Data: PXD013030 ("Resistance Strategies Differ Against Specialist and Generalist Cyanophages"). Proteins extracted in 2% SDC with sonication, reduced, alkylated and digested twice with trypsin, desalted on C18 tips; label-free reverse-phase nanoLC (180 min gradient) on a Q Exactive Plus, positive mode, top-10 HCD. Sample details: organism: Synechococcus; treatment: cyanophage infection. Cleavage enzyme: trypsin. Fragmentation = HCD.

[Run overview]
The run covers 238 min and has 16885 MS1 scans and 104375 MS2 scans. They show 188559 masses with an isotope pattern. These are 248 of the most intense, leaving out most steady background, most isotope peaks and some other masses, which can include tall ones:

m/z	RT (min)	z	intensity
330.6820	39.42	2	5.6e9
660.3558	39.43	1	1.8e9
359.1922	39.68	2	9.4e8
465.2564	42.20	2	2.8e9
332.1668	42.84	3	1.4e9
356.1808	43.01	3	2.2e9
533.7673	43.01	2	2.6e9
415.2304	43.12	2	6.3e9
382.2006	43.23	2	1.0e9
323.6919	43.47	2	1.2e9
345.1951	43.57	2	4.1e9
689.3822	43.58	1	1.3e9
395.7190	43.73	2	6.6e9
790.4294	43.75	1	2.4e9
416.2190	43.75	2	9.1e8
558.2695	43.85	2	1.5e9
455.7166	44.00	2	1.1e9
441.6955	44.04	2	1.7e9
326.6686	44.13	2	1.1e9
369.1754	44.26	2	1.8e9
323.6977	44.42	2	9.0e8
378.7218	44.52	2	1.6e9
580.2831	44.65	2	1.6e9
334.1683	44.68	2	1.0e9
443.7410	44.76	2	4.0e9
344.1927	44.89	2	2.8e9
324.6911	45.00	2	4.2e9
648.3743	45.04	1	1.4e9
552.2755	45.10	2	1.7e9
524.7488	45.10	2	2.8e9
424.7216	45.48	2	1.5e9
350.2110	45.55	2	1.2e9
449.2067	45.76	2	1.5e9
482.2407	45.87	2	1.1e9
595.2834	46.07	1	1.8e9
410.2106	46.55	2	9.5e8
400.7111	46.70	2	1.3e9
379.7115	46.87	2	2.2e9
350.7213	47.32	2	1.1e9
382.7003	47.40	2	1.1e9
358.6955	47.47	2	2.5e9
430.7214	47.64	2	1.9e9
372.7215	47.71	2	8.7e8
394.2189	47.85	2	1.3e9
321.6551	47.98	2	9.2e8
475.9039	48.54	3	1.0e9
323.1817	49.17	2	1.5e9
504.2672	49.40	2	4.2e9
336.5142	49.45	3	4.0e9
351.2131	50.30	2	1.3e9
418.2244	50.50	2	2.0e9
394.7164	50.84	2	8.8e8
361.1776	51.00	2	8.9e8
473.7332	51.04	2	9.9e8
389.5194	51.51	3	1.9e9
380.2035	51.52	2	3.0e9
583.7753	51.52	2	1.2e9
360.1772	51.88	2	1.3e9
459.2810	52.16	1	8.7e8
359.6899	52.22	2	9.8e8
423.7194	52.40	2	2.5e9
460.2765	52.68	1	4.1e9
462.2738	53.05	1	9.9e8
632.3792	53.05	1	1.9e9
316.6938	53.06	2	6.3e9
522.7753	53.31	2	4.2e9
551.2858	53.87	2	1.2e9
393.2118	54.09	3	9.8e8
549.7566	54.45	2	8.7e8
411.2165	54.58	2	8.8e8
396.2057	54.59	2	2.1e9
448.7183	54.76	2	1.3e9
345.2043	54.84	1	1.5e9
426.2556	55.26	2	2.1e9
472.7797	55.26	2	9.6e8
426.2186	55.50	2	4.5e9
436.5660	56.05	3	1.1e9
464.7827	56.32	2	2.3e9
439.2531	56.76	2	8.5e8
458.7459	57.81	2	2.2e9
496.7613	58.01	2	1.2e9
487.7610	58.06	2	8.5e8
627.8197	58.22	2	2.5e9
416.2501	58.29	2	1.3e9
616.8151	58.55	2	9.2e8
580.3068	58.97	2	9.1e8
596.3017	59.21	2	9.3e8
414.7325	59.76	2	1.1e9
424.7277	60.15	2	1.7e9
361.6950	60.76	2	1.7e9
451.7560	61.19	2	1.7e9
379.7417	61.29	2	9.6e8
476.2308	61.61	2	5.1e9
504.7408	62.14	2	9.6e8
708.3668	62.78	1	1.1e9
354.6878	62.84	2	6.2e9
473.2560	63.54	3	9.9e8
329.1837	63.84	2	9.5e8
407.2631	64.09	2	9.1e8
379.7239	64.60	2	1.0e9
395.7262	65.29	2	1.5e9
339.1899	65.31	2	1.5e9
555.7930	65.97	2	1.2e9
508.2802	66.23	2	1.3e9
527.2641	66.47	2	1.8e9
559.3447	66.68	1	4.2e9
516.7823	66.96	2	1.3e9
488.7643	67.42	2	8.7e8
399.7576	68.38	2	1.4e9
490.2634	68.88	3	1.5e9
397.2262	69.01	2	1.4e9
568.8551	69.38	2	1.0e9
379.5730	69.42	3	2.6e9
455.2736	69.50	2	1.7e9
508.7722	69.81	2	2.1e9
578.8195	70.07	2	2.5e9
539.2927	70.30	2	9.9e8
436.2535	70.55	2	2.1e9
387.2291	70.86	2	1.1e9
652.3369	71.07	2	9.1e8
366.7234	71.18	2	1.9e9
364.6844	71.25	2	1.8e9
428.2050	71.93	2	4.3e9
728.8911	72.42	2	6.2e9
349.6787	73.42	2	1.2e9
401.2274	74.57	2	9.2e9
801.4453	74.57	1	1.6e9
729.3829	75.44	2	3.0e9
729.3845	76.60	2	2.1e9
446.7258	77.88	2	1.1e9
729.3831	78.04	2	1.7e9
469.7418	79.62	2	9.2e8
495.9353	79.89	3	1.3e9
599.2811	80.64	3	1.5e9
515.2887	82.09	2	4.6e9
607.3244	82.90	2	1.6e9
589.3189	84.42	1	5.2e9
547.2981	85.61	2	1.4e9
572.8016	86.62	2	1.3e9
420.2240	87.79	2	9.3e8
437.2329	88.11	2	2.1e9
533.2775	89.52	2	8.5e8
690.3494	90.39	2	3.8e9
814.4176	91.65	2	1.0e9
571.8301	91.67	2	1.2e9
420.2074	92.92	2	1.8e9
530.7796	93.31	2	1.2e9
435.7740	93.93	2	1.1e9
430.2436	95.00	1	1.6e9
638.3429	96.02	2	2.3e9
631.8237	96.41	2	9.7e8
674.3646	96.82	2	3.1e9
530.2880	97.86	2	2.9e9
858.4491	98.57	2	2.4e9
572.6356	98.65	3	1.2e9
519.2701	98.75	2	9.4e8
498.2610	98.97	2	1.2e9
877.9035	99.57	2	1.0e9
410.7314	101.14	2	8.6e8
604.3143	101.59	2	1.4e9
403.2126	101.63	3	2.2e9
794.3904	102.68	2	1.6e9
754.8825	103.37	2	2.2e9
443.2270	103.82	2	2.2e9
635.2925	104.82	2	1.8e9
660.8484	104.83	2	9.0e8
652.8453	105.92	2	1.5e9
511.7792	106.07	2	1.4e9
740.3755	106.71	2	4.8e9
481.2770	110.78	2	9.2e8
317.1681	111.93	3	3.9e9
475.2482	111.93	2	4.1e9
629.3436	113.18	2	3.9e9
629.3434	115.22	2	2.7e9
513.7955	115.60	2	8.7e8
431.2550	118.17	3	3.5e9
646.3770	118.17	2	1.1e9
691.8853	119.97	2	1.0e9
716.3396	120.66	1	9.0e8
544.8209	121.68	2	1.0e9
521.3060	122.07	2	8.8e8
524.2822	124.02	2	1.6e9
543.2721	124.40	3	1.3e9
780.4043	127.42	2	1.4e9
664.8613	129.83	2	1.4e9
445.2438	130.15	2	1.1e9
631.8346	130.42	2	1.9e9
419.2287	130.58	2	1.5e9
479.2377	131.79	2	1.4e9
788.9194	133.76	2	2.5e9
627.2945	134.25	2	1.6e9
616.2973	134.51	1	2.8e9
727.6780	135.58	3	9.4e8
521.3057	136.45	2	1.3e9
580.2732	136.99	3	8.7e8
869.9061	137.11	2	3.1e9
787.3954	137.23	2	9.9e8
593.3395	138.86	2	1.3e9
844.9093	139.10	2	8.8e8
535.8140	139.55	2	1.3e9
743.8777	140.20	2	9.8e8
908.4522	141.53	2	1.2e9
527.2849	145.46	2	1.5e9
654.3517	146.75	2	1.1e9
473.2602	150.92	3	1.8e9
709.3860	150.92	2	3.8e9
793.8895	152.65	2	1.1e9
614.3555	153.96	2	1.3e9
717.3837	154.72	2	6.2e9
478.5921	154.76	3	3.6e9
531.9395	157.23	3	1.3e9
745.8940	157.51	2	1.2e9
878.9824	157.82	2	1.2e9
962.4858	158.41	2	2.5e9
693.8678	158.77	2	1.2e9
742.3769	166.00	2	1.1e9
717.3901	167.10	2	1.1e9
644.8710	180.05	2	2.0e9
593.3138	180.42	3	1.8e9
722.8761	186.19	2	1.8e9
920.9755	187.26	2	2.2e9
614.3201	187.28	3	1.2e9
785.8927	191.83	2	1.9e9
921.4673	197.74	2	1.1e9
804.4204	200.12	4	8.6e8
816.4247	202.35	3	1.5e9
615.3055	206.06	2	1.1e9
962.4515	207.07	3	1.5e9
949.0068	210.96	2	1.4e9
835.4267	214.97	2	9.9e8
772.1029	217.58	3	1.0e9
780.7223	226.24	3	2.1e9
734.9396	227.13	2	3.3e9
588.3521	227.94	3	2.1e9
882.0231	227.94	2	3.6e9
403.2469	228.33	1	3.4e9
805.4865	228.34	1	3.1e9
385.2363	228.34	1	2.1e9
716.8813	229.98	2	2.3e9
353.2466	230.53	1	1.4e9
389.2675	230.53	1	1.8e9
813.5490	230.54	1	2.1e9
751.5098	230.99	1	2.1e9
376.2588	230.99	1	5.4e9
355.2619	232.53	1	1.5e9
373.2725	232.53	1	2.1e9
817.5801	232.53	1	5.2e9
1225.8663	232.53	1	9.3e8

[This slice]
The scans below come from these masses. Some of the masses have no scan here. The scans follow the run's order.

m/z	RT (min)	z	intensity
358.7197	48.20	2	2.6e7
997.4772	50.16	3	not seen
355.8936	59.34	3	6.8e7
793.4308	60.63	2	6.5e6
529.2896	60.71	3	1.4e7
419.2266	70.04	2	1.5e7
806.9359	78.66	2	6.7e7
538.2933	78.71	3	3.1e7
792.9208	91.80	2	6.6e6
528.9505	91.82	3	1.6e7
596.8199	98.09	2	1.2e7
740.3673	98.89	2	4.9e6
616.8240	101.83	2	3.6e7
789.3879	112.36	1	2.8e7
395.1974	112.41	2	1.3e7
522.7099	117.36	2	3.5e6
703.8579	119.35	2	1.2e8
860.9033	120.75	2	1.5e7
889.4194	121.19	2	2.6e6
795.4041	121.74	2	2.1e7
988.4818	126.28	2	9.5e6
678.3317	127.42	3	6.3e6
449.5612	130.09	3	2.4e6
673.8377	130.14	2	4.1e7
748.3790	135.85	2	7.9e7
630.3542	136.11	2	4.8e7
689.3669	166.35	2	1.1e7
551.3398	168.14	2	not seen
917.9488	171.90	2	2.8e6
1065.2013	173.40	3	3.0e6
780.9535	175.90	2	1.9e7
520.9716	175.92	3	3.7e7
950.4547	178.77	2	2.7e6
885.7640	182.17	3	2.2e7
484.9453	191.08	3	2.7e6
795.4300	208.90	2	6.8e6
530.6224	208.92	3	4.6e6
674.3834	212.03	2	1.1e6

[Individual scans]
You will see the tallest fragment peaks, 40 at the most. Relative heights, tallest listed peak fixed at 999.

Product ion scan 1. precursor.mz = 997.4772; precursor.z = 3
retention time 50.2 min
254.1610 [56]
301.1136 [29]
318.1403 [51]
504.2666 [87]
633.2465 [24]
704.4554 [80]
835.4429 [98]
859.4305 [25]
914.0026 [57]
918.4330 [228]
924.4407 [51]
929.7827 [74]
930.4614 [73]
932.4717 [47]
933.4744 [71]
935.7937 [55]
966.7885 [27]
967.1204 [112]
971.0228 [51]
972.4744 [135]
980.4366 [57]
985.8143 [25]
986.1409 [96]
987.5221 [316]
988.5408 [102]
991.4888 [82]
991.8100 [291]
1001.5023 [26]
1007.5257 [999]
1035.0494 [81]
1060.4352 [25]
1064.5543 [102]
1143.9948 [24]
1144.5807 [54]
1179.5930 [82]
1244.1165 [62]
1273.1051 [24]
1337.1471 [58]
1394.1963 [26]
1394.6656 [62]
Fragment assignments: 318.1403 -> y3, 633.2465 -> y6, 1143.9948 -> y21(2+), 254.1610 -> b2, 704.4554 -> b6, 914.0026 -> b16(2+), 971.0228 -> b17(2+), 1035.0494 -> b18(2+), 1179.5930 -> b21(2+), 1244.1165 -> b22(2+), 1337.1471 -> b24(2+), 301.1136 -> y3-NH3, 991.8100 -> precursor-NH3(3+)
Peptide call: RPKPPKPPVNSEENKQNQSSDEGENQG
Reliability: 90%
Not ruled out: none in contention

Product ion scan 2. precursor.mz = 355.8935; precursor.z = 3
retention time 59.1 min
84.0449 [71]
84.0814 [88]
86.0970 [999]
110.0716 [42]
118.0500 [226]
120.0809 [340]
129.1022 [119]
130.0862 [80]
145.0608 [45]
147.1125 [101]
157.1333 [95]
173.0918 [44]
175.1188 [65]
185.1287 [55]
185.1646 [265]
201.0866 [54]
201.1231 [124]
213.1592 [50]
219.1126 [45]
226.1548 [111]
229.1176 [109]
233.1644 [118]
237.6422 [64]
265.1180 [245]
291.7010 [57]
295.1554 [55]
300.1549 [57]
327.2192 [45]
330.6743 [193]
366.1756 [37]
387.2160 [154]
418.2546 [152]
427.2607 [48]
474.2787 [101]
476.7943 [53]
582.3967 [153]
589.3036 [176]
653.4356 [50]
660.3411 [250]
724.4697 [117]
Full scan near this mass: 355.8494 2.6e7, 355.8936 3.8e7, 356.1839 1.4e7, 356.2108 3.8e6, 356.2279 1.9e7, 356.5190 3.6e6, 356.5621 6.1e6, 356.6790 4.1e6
Fragment assignments: 147.1125 -> y1, 582.3967 -> y5, 291.7010 -> y5(2+), 653.4356 -> y6, 327.2192 -> y6(2+), 724.4697 -> y7, 427.2607 -> y8(2+), 476.7943 -> y9(2+), 213.1592 -> b2, 129.1022 -> y1-H2O, 130.0862 -> y1-NH3, 418.2546 -> y8-H2O(2+), 185.1646 -> a2, 173.0918 -> int(EA-CO), 201.0866 -> int(EA), 201.1231 -> int(VE-CO), 226.1548 -> int(PK), 229.1176 -> int(VE), 300.1549 -> int(VEA), 84.0449 -> immonium E-H2O, 84.0814 -> immonium K-NH3, 86.0970 -> immonium L/I
Peptide call: LVEAAPKPIK
Reliability: 99%
Not ruled out: none in contention

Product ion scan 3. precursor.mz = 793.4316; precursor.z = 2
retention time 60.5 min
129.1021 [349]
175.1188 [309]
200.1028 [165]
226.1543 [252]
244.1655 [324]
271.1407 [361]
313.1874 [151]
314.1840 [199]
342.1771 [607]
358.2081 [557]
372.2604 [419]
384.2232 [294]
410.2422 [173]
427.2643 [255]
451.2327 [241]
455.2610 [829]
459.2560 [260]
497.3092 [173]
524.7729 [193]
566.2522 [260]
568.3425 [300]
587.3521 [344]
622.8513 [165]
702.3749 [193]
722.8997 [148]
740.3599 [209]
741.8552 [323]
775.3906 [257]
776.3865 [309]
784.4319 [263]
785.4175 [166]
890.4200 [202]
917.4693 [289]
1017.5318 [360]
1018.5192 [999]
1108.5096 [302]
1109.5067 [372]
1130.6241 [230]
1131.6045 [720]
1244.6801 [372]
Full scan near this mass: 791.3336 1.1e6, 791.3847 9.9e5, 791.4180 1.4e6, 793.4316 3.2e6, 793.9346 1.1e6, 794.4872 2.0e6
Fragment assignments: 372.2604 -> y3, 587.3521 -> y5, 702.3749 -> y6, 917.4693 -> y8, 1018.5192 -> y9, 1131.6045 -> y10, 1244.6801 -> y11, 622.8513 -> y11(2+), 271.1407 -> b4, 342.1771 -> b5, 455.2610 -> b6, 568.3425 -> b7, 129.1021 -> y1-H2O, 785.4175 -> y7-H2O, 314.1840 -> a5, 427.2643 -> a6, 784.4319 -> precursor-H2O(2+), 200.1028 -> int(AAG), 226.1543 -> int(PK), 313.1874 -> int(AGAL)
Peptide call: AAAGALITNTN[Deamidated]SQPKK
Reliability: 90%
Not ruled out: none in contention

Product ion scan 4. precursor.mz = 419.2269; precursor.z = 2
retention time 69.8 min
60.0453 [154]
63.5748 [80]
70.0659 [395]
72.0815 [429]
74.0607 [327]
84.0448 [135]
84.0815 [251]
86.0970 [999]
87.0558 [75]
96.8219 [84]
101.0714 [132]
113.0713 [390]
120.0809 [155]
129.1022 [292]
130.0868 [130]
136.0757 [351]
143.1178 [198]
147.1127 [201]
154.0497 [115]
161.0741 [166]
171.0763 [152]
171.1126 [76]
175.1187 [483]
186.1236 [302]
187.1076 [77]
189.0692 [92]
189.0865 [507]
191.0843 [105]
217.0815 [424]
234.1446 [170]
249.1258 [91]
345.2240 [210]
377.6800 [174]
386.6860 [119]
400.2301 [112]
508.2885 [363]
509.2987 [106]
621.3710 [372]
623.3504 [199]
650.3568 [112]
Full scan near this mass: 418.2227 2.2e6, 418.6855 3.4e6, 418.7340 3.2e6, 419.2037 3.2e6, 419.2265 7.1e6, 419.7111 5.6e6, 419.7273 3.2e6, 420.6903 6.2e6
Fragment assignments: 175.1187 -> y1, 345.2240 -> y3, 508.2885 -> y4, 621.3710 -> y5, 217.0815 -> b2, 60.0453 -> a1, 189.0865 -> a2, 143.1178 -> int(AV-CO), 171.1126 -> int(AV), 72.0815 -> immonium V, 84.0448 -> immonium E-H2O, 86.0970 -> immonium L/I, 136.0757 -> immonium Y
Peptide call: SELYAVR
Reliability: 95%
Not ruled out: none in contention

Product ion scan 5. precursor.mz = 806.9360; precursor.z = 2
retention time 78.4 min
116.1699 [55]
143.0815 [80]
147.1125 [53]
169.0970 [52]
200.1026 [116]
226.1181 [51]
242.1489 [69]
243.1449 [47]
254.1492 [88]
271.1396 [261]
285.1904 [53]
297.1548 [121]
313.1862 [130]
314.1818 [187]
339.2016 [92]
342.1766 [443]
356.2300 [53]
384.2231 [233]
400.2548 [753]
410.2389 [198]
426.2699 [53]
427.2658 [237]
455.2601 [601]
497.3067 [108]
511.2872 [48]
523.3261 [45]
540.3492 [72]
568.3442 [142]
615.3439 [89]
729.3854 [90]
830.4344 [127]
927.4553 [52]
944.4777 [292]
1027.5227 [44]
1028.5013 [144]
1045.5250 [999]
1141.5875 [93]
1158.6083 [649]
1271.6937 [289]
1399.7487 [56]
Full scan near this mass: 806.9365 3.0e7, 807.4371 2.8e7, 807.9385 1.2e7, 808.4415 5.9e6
Relative to scan 3, the neutral mass is about 27.01 Da heavier. Recurring here: scan 3's b4, b5, b6 and b7. Shifted by that mass: that scan's y6 to 729.3854, y8 to 944.4777, y9 to 1045.5250, y10 to 1158.6083, y11 to 1271.6937.
Fragment assignments: 147.1125 -> y1, 400.2548 -> y3, 615.3439 -> y5, 729.3854 -> y6, 830.4344 -> y7, 944.4777 -> y8, 1045.5250 -> y9, 1158.6083 -> y10, 1271.6937 -> y11, 1399.7487 -> y13, 143.0815 -> b2, 271.1396 -> b4, 342.1766 -> b5, 455.2601 -> b6, 568.3442 -> b7, 285.1904 -> y2-H2O, 511.2872 -> y4-NH3, 927.4553 -> y8-NH3, 1027.5227 -> y9-H2O, 1028.5013 -> y9-NH3, 1141.5875 -> y10-NH3, 243.1449 -> a4, 314.1818 -> a5, 427.2658 -> a6, 540.3492 -> a7, 200.1026 -> int(AAG), 226.1181 -> int(QP), 242.1489 -> int(GAL), 254.1492 -> int(PK[Formyl]), 313.1862 -> int(AGAL)
Peptide call: AAAGALITNTNSQPK[Formyl]K
Reliability: 90%
Not ruled out: none in contention

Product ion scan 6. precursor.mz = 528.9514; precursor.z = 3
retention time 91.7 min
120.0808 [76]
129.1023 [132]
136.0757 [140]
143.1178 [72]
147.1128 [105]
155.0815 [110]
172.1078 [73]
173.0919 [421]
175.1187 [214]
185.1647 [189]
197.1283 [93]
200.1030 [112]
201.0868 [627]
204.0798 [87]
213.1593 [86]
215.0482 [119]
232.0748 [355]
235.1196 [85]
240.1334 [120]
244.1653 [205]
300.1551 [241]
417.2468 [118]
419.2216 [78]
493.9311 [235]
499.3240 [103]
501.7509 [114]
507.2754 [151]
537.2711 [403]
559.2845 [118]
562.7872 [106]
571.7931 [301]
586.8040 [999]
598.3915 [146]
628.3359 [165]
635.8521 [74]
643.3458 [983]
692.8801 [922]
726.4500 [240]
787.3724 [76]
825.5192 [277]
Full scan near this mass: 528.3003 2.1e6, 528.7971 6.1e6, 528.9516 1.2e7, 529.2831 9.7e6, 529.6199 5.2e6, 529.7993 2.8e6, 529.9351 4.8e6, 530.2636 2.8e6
Fragment assignments: 175.1187 -> y1, 417.2468 -> y3, 501.7509 -> y8(2+), 537.2711 -> y9(2+), 586.8040 -> y10(2+), 643.3458 -> y11(2+), 692.8801 -> y12(2+), 201.0868 -> b2, 300.1551 -> b3, 173.0919 -> a2, 185.1647 -> int(VI-CO), 213.1593 -> int(VI)
Peptide call: AEVIVAANREDLER
Reliability: 99%
Not ruled out: none in contention
Probable second peptide in the scan: AC[Carbamidomethyl]VQVAALPK/2 at m/z 528.80, with 147.1128 -> y1, 232.0748 -> b2, 244.1653 -> y2, 499.3240 -> y5, 598.3915 -> y6, 726.4500 -> y7, 825.5192 -> y8

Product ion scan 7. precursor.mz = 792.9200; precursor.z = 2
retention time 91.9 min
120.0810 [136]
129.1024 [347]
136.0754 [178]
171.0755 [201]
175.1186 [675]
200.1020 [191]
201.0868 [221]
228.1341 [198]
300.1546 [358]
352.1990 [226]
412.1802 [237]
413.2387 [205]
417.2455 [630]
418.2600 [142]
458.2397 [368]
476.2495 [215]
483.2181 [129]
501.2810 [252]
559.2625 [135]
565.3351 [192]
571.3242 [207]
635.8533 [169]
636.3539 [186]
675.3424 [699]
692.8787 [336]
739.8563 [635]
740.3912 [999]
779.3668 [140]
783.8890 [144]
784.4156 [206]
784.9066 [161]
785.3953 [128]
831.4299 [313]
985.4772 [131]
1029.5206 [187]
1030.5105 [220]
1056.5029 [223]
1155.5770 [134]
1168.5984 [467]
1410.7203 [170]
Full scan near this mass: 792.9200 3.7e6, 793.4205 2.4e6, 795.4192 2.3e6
The same neutral mass as scan 6, in a different charge state and at about the same time. Recurring here: that scan's b2, b3, y1, y3 and y12(2+).
Fragment assignments: 175.1186 -> y1, 417.2455 -> y3, 692.8787 -> y12(2+), 201.0868 -> b2, 300.1546 -> b3, 413.2387 -> b4, 1168.5984 -> b11, 1410.7203 -> b13, 985.4772 -> y8-NH3, 1056.5029 -> y9-NH3, 1155.5770 -> y10-NH3, 565.3351 -> b6-H2O
Peptide call: AEVIVAANREDLER
Reliability: 90%
Not ruled out: none in contention

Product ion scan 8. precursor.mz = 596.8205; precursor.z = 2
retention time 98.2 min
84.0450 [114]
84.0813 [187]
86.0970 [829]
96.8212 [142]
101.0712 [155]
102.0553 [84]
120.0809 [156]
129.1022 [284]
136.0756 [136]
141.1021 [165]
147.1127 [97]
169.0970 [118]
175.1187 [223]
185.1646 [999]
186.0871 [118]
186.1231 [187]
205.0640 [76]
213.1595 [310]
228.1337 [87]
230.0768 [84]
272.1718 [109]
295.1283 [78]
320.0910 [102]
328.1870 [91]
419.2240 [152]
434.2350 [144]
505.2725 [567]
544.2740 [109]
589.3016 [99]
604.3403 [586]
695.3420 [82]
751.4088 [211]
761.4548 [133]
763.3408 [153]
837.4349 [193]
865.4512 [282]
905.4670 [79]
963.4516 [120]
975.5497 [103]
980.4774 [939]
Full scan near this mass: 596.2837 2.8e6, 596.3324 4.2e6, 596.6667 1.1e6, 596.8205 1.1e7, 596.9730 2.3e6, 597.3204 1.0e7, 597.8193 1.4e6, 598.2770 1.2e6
Fragment assignments: 175.1187 -> y1, 434.2350 -> y4, 505.2725 -> y5, 604.3403 -> y6, 751.4088 -> y7, 865.4512 -> y8, 980.4774 -> y9, 213.1595 -> b2, 328.1870 -> b3, 589.3016 -> b5, 963.4516 -> y9-NH3, 185.1646 -> a2, 230.0768 -> int(DN), 86.0970 -> immonium L/I, 120.0809 -> immonium F
Peptide call: VIDNFVATSAR
Reliability: 99%
Not ruled out: none in contention

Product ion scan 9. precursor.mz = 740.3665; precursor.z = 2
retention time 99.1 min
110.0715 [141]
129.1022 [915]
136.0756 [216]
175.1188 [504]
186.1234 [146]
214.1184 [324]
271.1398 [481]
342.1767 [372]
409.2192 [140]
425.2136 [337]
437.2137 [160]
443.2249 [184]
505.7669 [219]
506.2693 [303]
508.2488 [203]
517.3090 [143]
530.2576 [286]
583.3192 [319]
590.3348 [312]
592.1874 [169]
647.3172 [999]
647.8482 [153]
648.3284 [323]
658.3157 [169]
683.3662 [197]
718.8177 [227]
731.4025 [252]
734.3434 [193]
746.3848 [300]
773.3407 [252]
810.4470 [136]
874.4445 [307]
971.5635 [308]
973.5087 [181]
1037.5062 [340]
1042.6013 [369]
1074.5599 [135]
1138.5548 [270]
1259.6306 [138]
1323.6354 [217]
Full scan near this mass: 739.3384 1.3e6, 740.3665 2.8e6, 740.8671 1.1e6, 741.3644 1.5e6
Fragment assignments: 175.1188 -> y1, 647.3172 -> y5, 746.3848 -> y6, 874.4445 -> y7, 1037.5062 -> y8, 1138.5548 -> y9, 1323.6354 -> y12, 214.1184 -> b2, 271.1398 -> b3, 342.1767 -> b4, 443.2249 -> b5, 734.3434 -> b7, 583.3192 -> y5-CH4SO, 810.4470 -> y7-CH4SO, 973.5087 -> y8-CH4SO, 1074.5599 -> y9-CH4SO, 1259.6306 -> y12-CH4SO, 425.2136 -> b5-H2O, 129.1022 -> a1, 186.1234 -> a2, 136.0756 -> immonium Y
Peptide call: [Carbamidomethyl]-VGGATYQVPM[Oxidation]EVR
Reliability: 85%
Not ruled out: none in contention

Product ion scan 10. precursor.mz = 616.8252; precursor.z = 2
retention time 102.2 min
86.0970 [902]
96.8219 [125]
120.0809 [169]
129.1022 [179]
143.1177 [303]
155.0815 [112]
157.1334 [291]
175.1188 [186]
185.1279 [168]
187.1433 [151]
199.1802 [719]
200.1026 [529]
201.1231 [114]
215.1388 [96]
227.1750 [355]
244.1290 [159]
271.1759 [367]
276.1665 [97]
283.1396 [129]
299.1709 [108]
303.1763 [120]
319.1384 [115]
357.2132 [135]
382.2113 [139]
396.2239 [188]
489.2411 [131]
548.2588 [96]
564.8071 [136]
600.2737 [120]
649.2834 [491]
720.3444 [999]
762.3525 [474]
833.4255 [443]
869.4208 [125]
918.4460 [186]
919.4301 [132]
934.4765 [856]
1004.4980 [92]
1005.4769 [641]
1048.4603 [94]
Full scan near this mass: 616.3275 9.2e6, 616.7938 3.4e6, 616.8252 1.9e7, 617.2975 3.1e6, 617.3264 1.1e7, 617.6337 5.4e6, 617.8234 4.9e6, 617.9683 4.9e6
Fragment assignments: 175.1188 -> y1, 303.1763 -> y3, 548.2588 -> y5, 720.3444 -> y7, 833.4255 -> y8, 934.4765 -> y9, 200.1026 -> b3, 299.1709 -> b4, 382.2113 -> b5-H2O, 271.1759 -> a4, 86.0970 -> immonium L/I
Peptide call: AGAVTIATNMAGR
Reliability: 99%
Not ruled out: none in contention
Probable second peptide in the scan: LLSGVIC[Carbamidomethyl]GEQR/2 at m/z 616.33, with 227.1750 -> b2, 489.2411 -> y4, 762.3525 -> y6, 918.4460 -> y8, 1005.4769 -> y9

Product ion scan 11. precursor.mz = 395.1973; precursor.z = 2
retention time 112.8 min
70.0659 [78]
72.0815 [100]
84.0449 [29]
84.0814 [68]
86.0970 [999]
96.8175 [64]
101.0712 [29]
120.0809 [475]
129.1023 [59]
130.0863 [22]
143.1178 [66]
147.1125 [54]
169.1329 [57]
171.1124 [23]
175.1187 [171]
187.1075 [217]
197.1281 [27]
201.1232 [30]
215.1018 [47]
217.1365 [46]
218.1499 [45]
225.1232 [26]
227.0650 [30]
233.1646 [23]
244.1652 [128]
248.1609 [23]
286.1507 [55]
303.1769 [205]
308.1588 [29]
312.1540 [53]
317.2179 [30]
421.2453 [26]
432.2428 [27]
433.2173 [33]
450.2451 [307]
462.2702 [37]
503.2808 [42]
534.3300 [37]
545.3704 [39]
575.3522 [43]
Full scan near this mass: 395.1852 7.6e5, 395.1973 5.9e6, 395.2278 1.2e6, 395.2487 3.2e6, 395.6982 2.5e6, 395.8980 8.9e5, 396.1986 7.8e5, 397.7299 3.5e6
Fragment assignments: 147.1125 -> y1, 218.1499 -> y2, 450.2451 -> y4, 227.0650 -> b2, 129.1023 -> y1-H2O, 130.0863 -> y1-NH3, 201.1232 -> y2-NH3, 433.2173 -> y4-NH3, 84.0449 -> a1, 312.1540 -> a3, 84.0814 -> immonium K-NH3, 86.0970 -> immonium L/I, 101.0712 -> immonium Q
Peptide call: [Gln->pyro-Glu]-QDLMTAK
Reliability: 90%
Not ruled out: none in contention

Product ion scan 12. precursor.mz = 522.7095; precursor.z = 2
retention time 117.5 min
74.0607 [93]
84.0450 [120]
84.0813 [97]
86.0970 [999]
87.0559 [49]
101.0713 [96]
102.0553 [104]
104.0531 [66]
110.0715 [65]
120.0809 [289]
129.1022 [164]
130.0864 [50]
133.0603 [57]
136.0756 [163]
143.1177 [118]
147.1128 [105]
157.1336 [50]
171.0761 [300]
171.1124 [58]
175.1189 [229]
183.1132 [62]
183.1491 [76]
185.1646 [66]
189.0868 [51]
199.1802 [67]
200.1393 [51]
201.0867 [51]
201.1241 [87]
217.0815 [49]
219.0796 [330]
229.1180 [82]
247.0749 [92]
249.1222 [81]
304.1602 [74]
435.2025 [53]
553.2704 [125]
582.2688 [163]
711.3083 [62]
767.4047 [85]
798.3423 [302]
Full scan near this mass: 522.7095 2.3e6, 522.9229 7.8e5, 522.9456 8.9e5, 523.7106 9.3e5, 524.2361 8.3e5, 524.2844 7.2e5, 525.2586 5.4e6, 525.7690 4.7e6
Fragment assignments: 175.1189 -> y1, 304.1602 -> y2, 435.2025 -> y3, 582.2688 -> y4, 711.3083 -> y5, 798.3423 -> y6, 247.0749 -> b2, 219.0796 -> a2, 84.0450 -> immonium E-H2O, 102.0553 -> immonium E, 104.0531 -> immonium M, 120.0809 -> immonium F
Peptide call: DMSEFMER
Reliability: 99%
Not ruled out: none in contention

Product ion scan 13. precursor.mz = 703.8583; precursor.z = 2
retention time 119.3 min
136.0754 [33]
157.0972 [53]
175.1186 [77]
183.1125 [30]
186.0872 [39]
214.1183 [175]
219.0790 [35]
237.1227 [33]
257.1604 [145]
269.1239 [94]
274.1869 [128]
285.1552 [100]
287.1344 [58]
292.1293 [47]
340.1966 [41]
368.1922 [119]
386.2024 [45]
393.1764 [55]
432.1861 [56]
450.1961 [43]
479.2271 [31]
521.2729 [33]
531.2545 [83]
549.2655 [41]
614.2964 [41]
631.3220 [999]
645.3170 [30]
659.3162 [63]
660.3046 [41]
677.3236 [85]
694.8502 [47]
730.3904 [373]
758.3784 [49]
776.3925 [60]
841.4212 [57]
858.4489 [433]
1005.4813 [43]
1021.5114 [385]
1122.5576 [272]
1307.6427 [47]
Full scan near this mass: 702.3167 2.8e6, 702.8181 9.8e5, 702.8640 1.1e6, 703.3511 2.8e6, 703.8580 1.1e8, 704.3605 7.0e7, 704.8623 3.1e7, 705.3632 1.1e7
Fragment assignments: 175.1186 -> y1, 274.1869 -> y2, 631.3220 -> y5, 730.3904 -> y6, 858.4489 -> y7, 1021.5114 -> y8, 1122.5576 -> y9, 1307.6427 -> y12, 157.0972 -> b2, 214.1183 -> b3, 285.1552 -> b4, 386.2024 -> b5, 549.2655 -> b6, 677.3236 -> b7, 776.3925 -> b8, 257.1604 -> y2-NH3, 614.2964 -> y5-NH3, 841.4212 -> y7-NH3, 645.3170 -> y12-H2O(2+), 368.1922 -> b5-H2O, 531.2545 -> b6-H2O, 659.3162 -> b7-H2O, 758.3784 -> b8-H2O, 521.2729 -> a6, 694.8502 -> precursor-H2O(2+), 186.0872 -> int(GGA), 287.1344 -> int(GGAT), 292.1293 -> int(YQ), 393.1764 -> int(TYQ), 136.0754 -> immonium Y
Peptide call: VGGATYQVPMEVR
Reliability: 99%
Not ruled out: none in contention

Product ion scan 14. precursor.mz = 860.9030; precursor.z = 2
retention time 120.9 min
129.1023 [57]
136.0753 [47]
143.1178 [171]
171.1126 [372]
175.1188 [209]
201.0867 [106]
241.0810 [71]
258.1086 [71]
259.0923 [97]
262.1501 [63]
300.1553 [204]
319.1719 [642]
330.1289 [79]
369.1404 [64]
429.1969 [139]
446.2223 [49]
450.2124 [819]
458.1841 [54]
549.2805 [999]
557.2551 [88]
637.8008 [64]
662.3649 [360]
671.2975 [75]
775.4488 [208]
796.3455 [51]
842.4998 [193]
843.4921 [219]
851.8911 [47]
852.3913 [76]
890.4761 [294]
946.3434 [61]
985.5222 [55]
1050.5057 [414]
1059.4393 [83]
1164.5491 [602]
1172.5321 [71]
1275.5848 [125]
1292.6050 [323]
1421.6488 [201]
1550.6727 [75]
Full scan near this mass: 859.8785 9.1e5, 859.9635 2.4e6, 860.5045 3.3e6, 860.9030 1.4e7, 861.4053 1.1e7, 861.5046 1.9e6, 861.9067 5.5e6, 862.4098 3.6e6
Fragment assignments: 175.1188 -> y1, 262.1501 -> y2, 319.1719 -> y3, 450.2124 -> y4, 549.2805 -> y5, 662.3649 -> y6, 775.4488 -> y7, 890.4761 -> y8, 1050.5057 -> y9, 1164.5491 -> y10, 1292.6050 -> y11, 1421.6488 -> y12, 171.1126 -> b2, 300.1553 -> b3, 429.1969 -> b4, 557.2551 -> b5, 671.2975 -> b6, 1059.4393 -> b9, 1172.5321 -> b10, 1275.5848 -> y11-NH3, 637.8008 -> y11-H2O(2+), 143.1178 -> a2, 851.8911 -> precursor-H2O(2+), 852.3913 -> precursor-NH3(2+), 201.0867 -> int(AE), 241.0810 -> int(EE-H2O), 258.1086 -> int(EQ), 259.0923 -> int(EE), 330.1289 -> int(AEE), 458.1841 -> int(AEEQ)
Peptide call: VAEEQNC[Carbamidomethyl]DLIVMGSR
Reliability: 99%
Not ruled out: none in contention

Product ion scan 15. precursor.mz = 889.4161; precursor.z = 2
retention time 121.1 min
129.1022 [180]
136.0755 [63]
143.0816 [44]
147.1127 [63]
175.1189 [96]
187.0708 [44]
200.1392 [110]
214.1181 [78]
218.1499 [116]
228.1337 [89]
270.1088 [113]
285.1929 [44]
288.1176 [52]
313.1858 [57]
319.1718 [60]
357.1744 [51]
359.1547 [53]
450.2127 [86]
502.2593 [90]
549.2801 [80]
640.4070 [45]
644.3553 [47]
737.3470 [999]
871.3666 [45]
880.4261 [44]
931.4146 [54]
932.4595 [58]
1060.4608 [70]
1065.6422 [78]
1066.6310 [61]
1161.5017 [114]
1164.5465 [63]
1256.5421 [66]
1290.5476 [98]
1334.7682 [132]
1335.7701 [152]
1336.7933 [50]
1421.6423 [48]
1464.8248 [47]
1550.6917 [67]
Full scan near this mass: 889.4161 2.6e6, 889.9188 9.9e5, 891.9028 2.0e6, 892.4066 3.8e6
Compared with scan 14, this peptide measures about 57.03 Da heavier. The peaks in common include that scan's y1, y3, y4, y5, y10 and y12. Shifted by that mass: scan 14's b2 to 228.1337, b3 to 357.1744.
Fragment assignments: 175.1189 -> y1, 319.1718 -> y3, 450.2127 -> y4, 549.2801 -> y5, 1164.5465 -> y10, 1421.6423 -> y12, 1550.6917 -> y13, 228.1337 -> b2, 357.1744 -> b3, 644.3553 -> y6-H2O, 129.1022 -> a1, 200.1392 -> a2
Peptide call: [Carbamidomethyl]-VAEEQNC[Carbamidomethyl]DLIVMGSR
Reliability: 70%
Not ruled out: none in contention

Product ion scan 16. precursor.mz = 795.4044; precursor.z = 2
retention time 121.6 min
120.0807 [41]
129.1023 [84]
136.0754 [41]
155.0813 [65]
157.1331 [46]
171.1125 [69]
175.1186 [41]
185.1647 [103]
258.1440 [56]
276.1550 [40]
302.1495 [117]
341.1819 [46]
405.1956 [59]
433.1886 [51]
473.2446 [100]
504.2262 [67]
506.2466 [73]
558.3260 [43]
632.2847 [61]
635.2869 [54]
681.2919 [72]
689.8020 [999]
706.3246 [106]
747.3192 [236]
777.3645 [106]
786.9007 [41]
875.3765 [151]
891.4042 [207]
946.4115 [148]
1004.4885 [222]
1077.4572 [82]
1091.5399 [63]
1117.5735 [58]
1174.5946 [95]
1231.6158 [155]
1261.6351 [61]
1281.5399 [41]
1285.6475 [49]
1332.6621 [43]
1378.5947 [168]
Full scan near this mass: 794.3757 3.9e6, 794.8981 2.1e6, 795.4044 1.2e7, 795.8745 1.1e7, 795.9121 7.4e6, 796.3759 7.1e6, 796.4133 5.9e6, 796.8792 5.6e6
Fragment assignments: 276.1550 -> y2, 405.1956 -> y3, 506.2466 -> y4, 635.2869 -> y5, 706.3246 -> y6, 777.3645 -> y7, 891.4042 -> y8, 1004.4885 -> y9, 1117.5735 -> y10, 1174.5946 -> y11, 1231.6158 -> y12, 1332.6621 -> y13, 171.1125 -> b2, 258.1440 -> b3, 129.1023 -> y1-H2O, 341.1819 -> b4-H2O
Peptide call: IGSTGGLLNAAETEEK
Reliability: 99%
Not ruled out: none in contention

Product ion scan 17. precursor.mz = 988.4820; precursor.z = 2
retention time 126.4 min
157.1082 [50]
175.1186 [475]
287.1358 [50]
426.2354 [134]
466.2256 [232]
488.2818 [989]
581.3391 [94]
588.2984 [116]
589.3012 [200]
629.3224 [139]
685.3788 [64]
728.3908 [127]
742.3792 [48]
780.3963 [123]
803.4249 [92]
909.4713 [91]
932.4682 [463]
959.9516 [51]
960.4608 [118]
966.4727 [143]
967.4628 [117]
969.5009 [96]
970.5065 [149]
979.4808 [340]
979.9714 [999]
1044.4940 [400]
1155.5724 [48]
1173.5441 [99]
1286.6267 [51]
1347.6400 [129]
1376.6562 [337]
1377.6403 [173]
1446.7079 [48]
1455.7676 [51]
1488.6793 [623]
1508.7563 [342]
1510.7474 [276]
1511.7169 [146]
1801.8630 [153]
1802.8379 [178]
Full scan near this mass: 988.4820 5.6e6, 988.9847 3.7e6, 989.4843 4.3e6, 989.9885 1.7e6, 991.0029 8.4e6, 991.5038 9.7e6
Fragment assignments: 175.1186 -> y1, 488.2818 -> y4, 803.4249 -> y7, 932.4682 -> y8, 1347.6400 -> y12, 629.3224 -> b5, 728.3908 -> b6, 1044.4940 -> b9, 1173.5441 -> b10, 1286.6267 -> b11, 1488.6793 -> b13, 157.1082 -> y1-H2O, 287.1358 -> y2-NH3, 1802.8379 -> y16-NH3, 979.4808 -> precursor-H2O(2+), 979.9714 -> precursor-NH3(2+)
Peptide call: RELTEVSNDEISDAIER
Reliability: 90%
Not ruled out: none in contention

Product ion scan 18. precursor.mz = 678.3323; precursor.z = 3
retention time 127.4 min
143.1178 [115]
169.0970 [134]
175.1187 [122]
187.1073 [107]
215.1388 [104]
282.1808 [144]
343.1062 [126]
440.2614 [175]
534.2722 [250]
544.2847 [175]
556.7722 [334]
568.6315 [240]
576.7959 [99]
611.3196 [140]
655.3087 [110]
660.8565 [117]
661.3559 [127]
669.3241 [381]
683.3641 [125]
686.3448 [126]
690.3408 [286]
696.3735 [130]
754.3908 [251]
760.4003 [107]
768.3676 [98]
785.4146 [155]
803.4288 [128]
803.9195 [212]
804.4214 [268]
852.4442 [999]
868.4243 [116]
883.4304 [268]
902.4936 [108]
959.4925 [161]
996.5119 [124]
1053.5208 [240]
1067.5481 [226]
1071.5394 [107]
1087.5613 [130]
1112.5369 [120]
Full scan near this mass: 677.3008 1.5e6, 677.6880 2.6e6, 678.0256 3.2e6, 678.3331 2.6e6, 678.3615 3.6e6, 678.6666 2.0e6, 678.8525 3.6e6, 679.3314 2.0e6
Fragment assignments: 175.1187 -> y1, 690.3408 -> y6, 803.4288 -> y7, 686.3448 -> b5, 785.4146 -> b6, 669.3241 -> b5-NH3
Peptide call: [Carbamidomethyl]-RELTEVSNDEISDAIER
Reliability: 30%
Not ruled out: none in contention

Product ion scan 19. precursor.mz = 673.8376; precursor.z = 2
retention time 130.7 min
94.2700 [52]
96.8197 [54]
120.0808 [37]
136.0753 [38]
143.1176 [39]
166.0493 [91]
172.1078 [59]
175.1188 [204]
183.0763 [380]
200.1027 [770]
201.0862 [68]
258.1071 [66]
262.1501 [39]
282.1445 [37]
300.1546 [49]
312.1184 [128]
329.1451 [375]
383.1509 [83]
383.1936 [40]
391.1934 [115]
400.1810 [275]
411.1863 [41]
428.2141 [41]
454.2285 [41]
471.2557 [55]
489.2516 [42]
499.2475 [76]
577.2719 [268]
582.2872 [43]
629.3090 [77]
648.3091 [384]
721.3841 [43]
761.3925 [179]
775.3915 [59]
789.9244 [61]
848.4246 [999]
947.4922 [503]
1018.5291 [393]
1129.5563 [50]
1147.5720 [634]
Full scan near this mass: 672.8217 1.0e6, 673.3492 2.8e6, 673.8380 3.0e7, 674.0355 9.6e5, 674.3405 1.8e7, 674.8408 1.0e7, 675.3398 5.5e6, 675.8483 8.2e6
Fragment assignments: 175.1188 -> y1, 391.1934 -> y3, 577.2719 -> y4, 648.3091 -> y5, 761.3925 -> y6, 848.4246 -> y7, 947.4922 -> y8, 1018.5291 -> y9, 1147.5720 -> y10, 200.1027 -> b2, 329.1451 -> b3, 400.1810 -> b4, 499.2475 -> b5, 1129.5563 -> y10-H2O, 629.3090 -> y11-H2O(2+), 183.0763 -> b2-NH3, 312.1184 -> b3-NH3, 383.1509 -> b4-NH3, 172.1078 -> a2, 471.2557 -> a5, 201.0862 -> int(EA), 258.1071 -> int(QE), 282.1445 -> int(EAV-H2O), 300.1546 -> int(EAV), 428.2141 -> int(QEAV)
Peptide call: AQEAVSLAWTDR
Reliability: 99%
Not ruled out: none in contention

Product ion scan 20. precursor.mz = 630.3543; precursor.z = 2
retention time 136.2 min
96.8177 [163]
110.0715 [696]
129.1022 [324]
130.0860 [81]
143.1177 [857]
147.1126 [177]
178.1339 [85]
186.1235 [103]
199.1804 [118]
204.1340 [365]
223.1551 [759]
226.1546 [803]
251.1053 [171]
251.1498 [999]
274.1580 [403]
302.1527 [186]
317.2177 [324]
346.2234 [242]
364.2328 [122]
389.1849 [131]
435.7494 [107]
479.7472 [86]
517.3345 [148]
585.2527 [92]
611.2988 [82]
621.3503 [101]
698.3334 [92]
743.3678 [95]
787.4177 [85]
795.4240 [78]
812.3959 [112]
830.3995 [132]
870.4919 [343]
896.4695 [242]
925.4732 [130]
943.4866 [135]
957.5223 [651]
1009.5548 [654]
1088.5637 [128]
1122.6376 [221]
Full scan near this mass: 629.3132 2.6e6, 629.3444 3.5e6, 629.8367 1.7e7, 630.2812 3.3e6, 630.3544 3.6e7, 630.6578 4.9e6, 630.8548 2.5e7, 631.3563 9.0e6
Fragment assignments: 147.1126 -> y1, 204.1340 -> y2, 317.2177 -> y3, 517.3345 -> y5, 795.4240 -> y7, 896.4695 -> y8, 1009.5548 -> y9, 1122.6376 -> y10, 251.1498 -> b2, 364.2328 -> b3, 743.3678 -> b6, 830.3995 -> b7, 943.4866 -> b8, 129.1022 -> y1-H2O, 130.0860 -> y1-NH3, 186.1235 -> y2-H2O, 346.2234 -> b3-H2O, 812.3959 -> b7-H2O, 925.4732 -> b8-H2O, 223.1551 -> a2, 621.3503 -> precursor-H2O(2+), 110.0715 -> immonium H
Peptide call: HLLTYDSILGK
Reliability: 99%
Not ruled out: none in contention

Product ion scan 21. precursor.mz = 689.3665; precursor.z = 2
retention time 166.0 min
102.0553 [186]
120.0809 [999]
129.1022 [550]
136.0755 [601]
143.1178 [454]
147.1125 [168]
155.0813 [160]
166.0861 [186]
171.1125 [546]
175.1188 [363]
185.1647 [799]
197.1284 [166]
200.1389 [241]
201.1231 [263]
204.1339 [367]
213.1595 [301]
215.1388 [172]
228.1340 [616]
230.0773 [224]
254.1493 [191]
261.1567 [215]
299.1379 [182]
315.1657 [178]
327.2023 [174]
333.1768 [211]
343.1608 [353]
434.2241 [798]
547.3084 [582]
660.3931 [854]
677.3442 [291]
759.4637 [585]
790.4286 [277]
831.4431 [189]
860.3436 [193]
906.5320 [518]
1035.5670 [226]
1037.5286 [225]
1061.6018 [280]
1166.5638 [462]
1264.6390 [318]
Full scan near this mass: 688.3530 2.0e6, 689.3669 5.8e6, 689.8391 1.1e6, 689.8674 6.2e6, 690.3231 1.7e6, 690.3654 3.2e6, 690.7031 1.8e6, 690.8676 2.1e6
Fragment assignments: 147.1125 -> y1, 333.1768 -> y2, 434.2241 -> y3, 547.3084 -> y4, 660.3931 -> y5, 759.4637 -> y6, 906.5320 -> y7, 1035.5670 -> y8, 1264.6390 -> y11, 171.1125 -> b2, 228.1340 -> b3, 343.1608 -> b4, 129.1022 -> y1-H2O, 315.1657 -> y2-H2O, 143.1178 -> a2, 200.1389 -> a3, 185.1647 -> int(VL-CO), 197.1284 -> int(LT-H2O), 213.1595 -> int(VL), 215.1388 -> int(LT), 230.0773 -> int(GGD), 102.0553 -> immonium E, 120.0809 -> immonium F
Peptide call: LGGDEFVLLTE[Carbamidomethyl]K
Reliability: 70%
Not ruled out: none in contention

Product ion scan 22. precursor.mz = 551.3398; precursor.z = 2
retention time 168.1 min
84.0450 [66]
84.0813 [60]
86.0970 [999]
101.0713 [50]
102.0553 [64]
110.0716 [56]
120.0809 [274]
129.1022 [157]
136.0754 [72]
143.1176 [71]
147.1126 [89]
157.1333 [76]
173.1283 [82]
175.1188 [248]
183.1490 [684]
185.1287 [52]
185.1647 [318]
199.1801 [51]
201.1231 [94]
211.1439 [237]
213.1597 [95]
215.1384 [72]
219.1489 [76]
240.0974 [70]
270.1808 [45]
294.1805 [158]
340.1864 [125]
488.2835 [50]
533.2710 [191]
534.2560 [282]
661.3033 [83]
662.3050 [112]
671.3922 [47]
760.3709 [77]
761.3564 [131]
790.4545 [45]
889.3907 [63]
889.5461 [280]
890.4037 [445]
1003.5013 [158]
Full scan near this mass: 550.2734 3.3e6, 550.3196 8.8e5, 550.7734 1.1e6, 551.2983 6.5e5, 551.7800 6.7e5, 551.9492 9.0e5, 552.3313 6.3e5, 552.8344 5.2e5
Fragment assignments: none made
Peptide call: no reliable match

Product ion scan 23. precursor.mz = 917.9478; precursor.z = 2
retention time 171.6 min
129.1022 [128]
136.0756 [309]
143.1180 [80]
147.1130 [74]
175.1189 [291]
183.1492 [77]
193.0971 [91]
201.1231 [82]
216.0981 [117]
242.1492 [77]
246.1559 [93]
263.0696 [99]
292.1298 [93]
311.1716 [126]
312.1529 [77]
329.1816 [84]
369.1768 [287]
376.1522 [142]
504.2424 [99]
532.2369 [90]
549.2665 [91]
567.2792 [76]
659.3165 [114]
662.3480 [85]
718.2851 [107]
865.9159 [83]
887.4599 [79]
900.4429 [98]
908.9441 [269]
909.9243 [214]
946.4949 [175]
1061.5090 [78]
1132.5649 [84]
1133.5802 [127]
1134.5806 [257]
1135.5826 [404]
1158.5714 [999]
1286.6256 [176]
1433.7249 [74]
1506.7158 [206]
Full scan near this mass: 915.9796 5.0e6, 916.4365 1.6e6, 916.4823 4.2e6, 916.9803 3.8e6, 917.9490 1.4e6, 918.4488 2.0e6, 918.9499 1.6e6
Fragment assignments: 175.1189 -> y1, 246.1559 -> y2, 662.3480 -> y5, 946.4949 -> y8, 1158.5714 -> y10, 1286.6256 -> y11, 1506.7158 -> y13, 216.0981 -> b2, 329.1816 -> b3, 549.2665 -> b5, 311.1716 -> b3-H2O, 312.1529 -> b3-NH3, 369.1768 -> b4-NH3, 532.2369 -> b5-NH3, 659.3165 -> b6-H2O, 908.9441 -> precursor-H2O(2+), 201.1231 -> int(SI), 292.1298 -> int(YQ), 136.0756 -> immonium Y
Peptide call: QSIGYQPDGNLWMVAR
Reliability: 99%
Not ruled out: none in contention

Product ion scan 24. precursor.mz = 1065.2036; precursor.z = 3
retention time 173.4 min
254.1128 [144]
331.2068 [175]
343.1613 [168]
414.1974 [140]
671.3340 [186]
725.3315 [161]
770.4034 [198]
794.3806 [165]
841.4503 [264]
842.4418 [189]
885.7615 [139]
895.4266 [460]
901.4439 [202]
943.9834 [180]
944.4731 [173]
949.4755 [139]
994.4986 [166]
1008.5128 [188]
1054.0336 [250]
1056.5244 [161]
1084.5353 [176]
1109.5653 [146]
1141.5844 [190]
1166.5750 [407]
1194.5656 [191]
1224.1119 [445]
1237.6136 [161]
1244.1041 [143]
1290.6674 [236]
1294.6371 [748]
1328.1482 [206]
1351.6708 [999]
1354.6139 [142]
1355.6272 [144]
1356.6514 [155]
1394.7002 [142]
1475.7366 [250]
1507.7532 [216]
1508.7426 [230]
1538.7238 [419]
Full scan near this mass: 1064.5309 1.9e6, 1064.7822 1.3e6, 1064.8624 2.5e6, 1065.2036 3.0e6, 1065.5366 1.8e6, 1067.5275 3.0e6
Fragment assignments: 331.2068 -> y3, 794.3806 -> y7, 895.4266 -> y8, 1008.5128 -> y9, 1109.5653 -> y10, 1166.5750 -> y11, 1237.6136 -> y12, 1294.6371 -> y13, 1507.7532 -> y15, 1054.0336 -> y21(2+), 841.4503 -> b7, 1084.5353 -> b10, 671.3340 -> b13(2+), 1508.7426 -> b30(2+), 343.1613 -> int(ENV), 414.1974 -> int(LGEN)
Peptide call: INHLSYIGDASLGENVNVGAGTITANYDGVR via the M+3 peak
Reliability: 85%
Not ruled out: none in contention

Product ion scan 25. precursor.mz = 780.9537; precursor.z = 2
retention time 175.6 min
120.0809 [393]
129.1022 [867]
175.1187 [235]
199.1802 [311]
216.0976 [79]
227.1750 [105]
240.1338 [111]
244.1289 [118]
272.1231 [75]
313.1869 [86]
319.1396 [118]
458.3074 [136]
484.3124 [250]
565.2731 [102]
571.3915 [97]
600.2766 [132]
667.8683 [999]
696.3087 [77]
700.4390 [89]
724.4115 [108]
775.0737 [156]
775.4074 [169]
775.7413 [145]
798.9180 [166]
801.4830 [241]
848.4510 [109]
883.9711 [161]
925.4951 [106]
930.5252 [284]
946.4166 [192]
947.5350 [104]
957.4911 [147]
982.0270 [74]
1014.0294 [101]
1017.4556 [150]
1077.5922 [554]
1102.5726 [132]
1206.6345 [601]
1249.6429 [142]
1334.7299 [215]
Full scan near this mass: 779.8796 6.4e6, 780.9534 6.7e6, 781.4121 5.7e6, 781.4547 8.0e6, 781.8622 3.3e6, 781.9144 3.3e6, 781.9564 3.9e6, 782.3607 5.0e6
Fragment assignments: 175.1187 -> y1, 458.3074 -> y4, 571.3915 -> y5, 700.4390 -> y6, 801.4830 -> y7, 930.5252 -> y8, 1077.5922 -> y9, 1206.6345 -> y10, 1334.7299 -> y11, 667.8683 -> y11(2+), 724.4115 -> y12(2+), 227.1750 -> b2, 484.3124 -> b4, 199.1802 -> a2, 120.0809 -> immonium F
Peptide call: LIKEFETELAVIR
Reliability: 99%
Not ruled out: none in contention

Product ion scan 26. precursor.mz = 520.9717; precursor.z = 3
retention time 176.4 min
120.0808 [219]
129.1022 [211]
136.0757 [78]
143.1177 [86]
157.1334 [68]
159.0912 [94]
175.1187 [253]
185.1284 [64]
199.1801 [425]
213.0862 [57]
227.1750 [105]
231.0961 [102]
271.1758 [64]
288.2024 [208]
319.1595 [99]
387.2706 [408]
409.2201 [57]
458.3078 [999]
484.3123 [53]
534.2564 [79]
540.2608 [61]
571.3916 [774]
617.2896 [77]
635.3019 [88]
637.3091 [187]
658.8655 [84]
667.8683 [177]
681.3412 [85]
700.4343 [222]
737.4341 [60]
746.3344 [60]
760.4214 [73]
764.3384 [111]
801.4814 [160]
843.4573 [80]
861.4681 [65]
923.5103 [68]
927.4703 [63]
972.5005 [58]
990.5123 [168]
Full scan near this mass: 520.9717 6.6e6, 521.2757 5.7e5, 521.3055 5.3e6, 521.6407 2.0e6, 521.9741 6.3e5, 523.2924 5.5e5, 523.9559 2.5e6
The same neutral mass as scan 25, at another charge. Shared peaks include that scan's b2, b4, y1, y4, y5, y6, y7 and y11(2+).
Fragment assignments: 175.1187 -> y1, 288.2024 -> y2, 387.2706 -> y3, 458.3078 -> y4, 571.3916 -> y5, 700.4343 -> y6, 801.4814 -> y7, 667.8683 -> y11(2+), 227.1750 -> b2, 484.3123 -> b4, 760.4214 -> b6, 861.4681 -> b7, 990.5123 -> b8, 271.1758 -> y2-NH3, 658.8655 -> y11-H2O(2+), 843.4573 -> b7-H2O, 972.5005 -> b8-H2O, 199.1801 -> a2, 157.1334 -> int(LA-CO), 185.1284 -> int(LA), 213.0862 -> int(ET-H2O), 231.0961 -> int(ET), 534.2564 -> int(KEFE), 120.0808 -> immonium F
Peptide call: LIKEFETELAVIR
Reliability: 99%
Not ruled out: none in contention

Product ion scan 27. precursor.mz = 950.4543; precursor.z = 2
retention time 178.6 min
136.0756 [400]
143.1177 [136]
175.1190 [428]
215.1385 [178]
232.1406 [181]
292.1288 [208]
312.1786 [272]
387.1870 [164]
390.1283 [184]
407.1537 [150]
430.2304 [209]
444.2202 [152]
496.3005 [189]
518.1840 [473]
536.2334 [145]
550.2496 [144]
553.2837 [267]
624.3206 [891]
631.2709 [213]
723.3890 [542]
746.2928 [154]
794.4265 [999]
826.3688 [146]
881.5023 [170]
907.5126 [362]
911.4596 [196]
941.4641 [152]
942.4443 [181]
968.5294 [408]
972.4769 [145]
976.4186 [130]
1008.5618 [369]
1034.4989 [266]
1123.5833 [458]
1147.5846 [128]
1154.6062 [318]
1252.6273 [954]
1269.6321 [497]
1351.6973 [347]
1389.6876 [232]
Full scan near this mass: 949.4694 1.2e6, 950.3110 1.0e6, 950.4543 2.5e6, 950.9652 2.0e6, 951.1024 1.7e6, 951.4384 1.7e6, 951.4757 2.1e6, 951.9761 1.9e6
Fragment assignments: 175.1190 -> y1, 312.1786 -> y2, 496.3005 -> y4, 881.5023 -> y8, 968.5294 -> y9, 1154.6062 -> y10, 1269.6321 -> y11, 390.1283 -> b3, 518.1840 -> b4, 631.2709 -> b5, 746.2928 -> b6, 407.1537 -> int(DYQ), 136.0756 -> immonium Y
Peptide call: [Gln->pyro-Glu]-QDYQIDWSNSALAIHR
Reliability: 99%
Not ruled out: none in contention

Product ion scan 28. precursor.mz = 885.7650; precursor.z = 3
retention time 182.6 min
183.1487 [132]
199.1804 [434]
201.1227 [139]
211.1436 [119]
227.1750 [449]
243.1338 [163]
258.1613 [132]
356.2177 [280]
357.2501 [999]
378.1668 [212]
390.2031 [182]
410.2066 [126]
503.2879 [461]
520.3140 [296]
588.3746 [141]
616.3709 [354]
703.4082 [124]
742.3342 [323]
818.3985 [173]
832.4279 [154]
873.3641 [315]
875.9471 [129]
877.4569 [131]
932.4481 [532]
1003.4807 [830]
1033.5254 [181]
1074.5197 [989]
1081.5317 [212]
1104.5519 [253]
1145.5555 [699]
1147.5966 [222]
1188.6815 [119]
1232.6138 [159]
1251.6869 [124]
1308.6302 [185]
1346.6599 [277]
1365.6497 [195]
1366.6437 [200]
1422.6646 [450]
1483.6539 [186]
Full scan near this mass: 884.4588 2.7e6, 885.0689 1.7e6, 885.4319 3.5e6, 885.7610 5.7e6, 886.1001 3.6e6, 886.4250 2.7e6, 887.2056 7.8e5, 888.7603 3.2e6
Fragment assignments: none made
Peptide call: no confident match

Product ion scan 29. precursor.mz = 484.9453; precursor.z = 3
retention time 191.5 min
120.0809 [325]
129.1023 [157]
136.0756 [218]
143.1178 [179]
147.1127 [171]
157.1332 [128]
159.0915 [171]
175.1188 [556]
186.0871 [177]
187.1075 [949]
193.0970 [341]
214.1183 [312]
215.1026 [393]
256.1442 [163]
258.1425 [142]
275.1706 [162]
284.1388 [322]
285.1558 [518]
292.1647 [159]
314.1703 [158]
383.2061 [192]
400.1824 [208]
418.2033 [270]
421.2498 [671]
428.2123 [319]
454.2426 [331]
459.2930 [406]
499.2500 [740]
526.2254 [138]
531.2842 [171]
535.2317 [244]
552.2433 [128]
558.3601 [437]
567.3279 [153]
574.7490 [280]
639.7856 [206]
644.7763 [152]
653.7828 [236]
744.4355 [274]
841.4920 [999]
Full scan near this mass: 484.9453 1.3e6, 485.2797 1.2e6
Fragment assignments: 147.1127 -> y1, 275.1706 -> y2, 459.2930 -> y4, 558.3601 -> y5, 744.4355 -> y6, 841.4920 -> y7, 421.2498 -> y7(2+), 215.1026 -> b2, 314.1703 -> b3, 428.2123 -> b4, 499.2500 -> b5, 129.1023 -> y1-H2O, 258.1425 -> y2-NH3, 187.1075 -> a2, 186.0871 -> int(NA), 214.1183 -> int(VN), 256.1442 -> int(PW-CO), 284.1388 -> int(PW), 285.1558 -> int(VNA), 383.2061 -> int(PWV), 454.2426 -> int(PWVA), 567.3279 -> int(PWVAI), 159.0915 -> immonium W
Peptide call: DVVNAIPWVAIQK
Reliability: 99%
Not ruled out: none in contention

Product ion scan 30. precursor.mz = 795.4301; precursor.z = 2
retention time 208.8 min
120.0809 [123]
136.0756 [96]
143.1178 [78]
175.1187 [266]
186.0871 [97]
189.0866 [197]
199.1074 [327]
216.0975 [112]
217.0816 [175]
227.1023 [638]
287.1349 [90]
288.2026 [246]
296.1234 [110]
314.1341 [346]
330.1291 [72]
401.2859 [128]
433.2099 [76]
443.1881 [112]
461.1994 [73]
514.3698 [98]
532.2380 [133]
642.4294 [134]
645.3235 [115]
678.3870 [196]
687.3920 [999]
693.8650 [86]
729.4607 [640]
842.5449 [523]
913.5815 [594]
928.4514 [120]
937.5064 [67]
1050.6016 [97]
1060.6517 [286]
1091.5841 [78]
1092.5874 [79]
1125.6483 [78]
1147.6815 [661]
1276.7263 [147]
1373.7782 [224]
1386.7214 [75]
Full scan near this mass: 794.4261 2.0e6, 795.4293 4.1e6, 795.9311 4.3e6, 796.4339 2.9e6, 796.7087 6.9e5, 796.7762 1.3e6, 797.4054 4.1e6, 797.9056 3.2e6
Fragment assignments: 175.1187 -> y1, 288.2026 -> y2, 401.2859 -> y3, 514.3698 -> y4, 642.4294 -> y5, 729.4607 -> y6, 842.5449 -> y7, 913.5815 -> y8, 1060.6517 -> y9, 1147.6815 -> y10, 1276.7263 -> y11, 1373.7782 -> y12, 687.3920 -> y12(2+), 217.0816 -> b2, 314.1341 -> b3, 678.3870 -> y12-H2O(2+), 296.1234 -> b3-H2O, 189.0866 -> a2, 199.1074 -> int(EP-CO), 216.0975 -> int(SQ), 227.1023 -> int(EP), 461.1994 -> int(PESF), 532.2380 -> int(PESFA), 645.3235 -> int(PESFAL), 120.0809 -> immonium F
Peptide call: SEPESFALSQLILR
Reliability: 99%
Not ruled out: none in contention

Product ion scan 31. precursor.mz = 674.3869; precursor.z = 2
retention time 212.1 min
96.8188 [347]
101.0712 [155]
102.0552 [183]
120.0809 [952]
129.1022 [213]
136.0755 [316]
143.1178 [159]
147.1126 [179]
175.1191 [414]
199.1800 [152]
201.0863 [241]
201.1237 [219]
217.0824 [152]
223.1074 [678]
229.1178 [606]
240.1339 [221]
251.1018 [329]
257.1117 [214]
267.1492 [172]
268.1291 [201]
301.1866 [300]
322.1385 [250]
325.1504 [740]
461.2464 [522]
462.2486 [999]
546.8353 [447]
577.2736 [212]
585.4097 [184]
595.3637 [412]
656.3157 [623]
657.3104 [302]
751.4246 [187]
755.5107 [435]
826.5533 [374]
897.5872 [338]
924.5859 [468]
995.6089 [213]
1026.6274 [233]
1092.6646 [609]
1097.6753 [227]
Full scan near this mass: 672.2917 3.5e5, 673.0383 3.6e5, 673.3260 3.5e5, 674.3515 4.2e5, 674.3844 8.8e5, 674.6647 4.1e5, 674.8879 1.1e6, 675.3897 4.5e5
Fragment assignments: 175.1191 -> y1, 585.4097 -> y5, 755.5107 -> y7, 826.5533 -> y8, 897.5872 -> y9, 1026.6274 -> y10, 1097.6753 -> y11, 251.1018 -> b2, 322.1385 -> b3, 223.1074 -> a2, 102.0552 -> immonium E, 136.0755 -> immonium Y
Peptide call: SYAEAAGLLLALR
Reliability: 99%
Not ruled out: none in contention

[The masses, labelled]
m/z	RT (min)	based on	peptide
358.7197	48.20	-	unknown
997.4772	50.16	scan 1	RPKPPKPPVNSEENKQNQSSDEGENQG
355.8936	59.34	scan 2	LVEAAPKPIK
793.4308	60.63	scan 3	AAAGALITNTN[Deamidated]SQPKK
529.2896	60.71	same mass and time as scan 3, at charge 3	AAAGALITNTN[Deamidated]SQPKK
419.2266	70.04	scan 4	SELYAVR
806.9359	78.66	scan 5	AAAGALITNTNSQPK[Formyl]K
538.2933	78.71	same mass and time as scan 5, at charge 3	AAAGALITNTNSQPK[Formyl]K
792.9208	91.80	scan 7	AEVIVAANREDLER
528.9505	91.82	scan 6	AEVIVAANREDLER
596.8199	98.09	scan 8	VIDNFVATSAR
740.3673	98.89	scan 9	[Carbamidomethyl]-VGGATYQVPM[Oxidation]EVR
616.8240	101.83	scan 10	AGAVTIATNMAGR
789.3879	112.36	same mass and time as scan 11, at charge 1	[Gln->pyro-Glu]-QDLMTAK
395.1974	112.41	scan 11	[Gln->pyro-Glu]-QDLMTAK
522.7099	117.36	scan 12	DMSEFMER
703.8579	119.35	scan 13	VGGATYQVPMEVR
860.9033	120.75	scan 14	VAEEQNC[Carbamidomethyl]DLIVMGSR
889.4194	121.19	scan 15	[Carbamidomethyl]-VAEEQNC[Carbamidomethyl]DLIVMGSR (uncertain)
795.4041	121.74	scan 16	IGSTGGLLNAAETEEK
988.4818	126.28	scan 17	RELTEVSNDEISDAIER
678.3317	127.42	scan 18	[Carbamidomethyl]-RELTEVSNDEISDAIER (only a guess)
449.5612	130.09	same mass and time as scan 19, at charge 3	AQEAVSLAWTDR
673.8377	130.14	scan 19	AQEAVSLAWTDR
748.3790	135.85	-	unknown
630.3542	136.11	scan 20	HLLTYDSILGK
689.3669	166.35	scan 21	LGGDEFVLLTE[Carbamidomethyl]K (uncertain)
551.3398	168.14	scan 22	unknown
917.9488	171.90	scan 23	QSIGYQPDGNLWMVAR
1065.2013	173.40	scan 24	INHLSYIGDASLGENVNVGAGTITANYDGVR via the M+3 peak
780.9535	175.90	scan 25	LIKEFETELAVIR
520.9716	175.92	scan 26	LIKEFETELAVIR
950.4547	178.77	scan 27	[Gln->pyro-Glu]-QDYQIDWSNSALAIHR
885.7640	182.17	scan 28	unknown
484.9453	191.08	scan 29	DVVNAIPWVAIQK
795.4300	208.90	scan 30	SEPESFALSQLILR
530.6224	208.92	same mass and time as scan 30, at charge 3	SEPESFALSQLILR
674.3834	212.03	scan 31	SYAEAAGLLLALR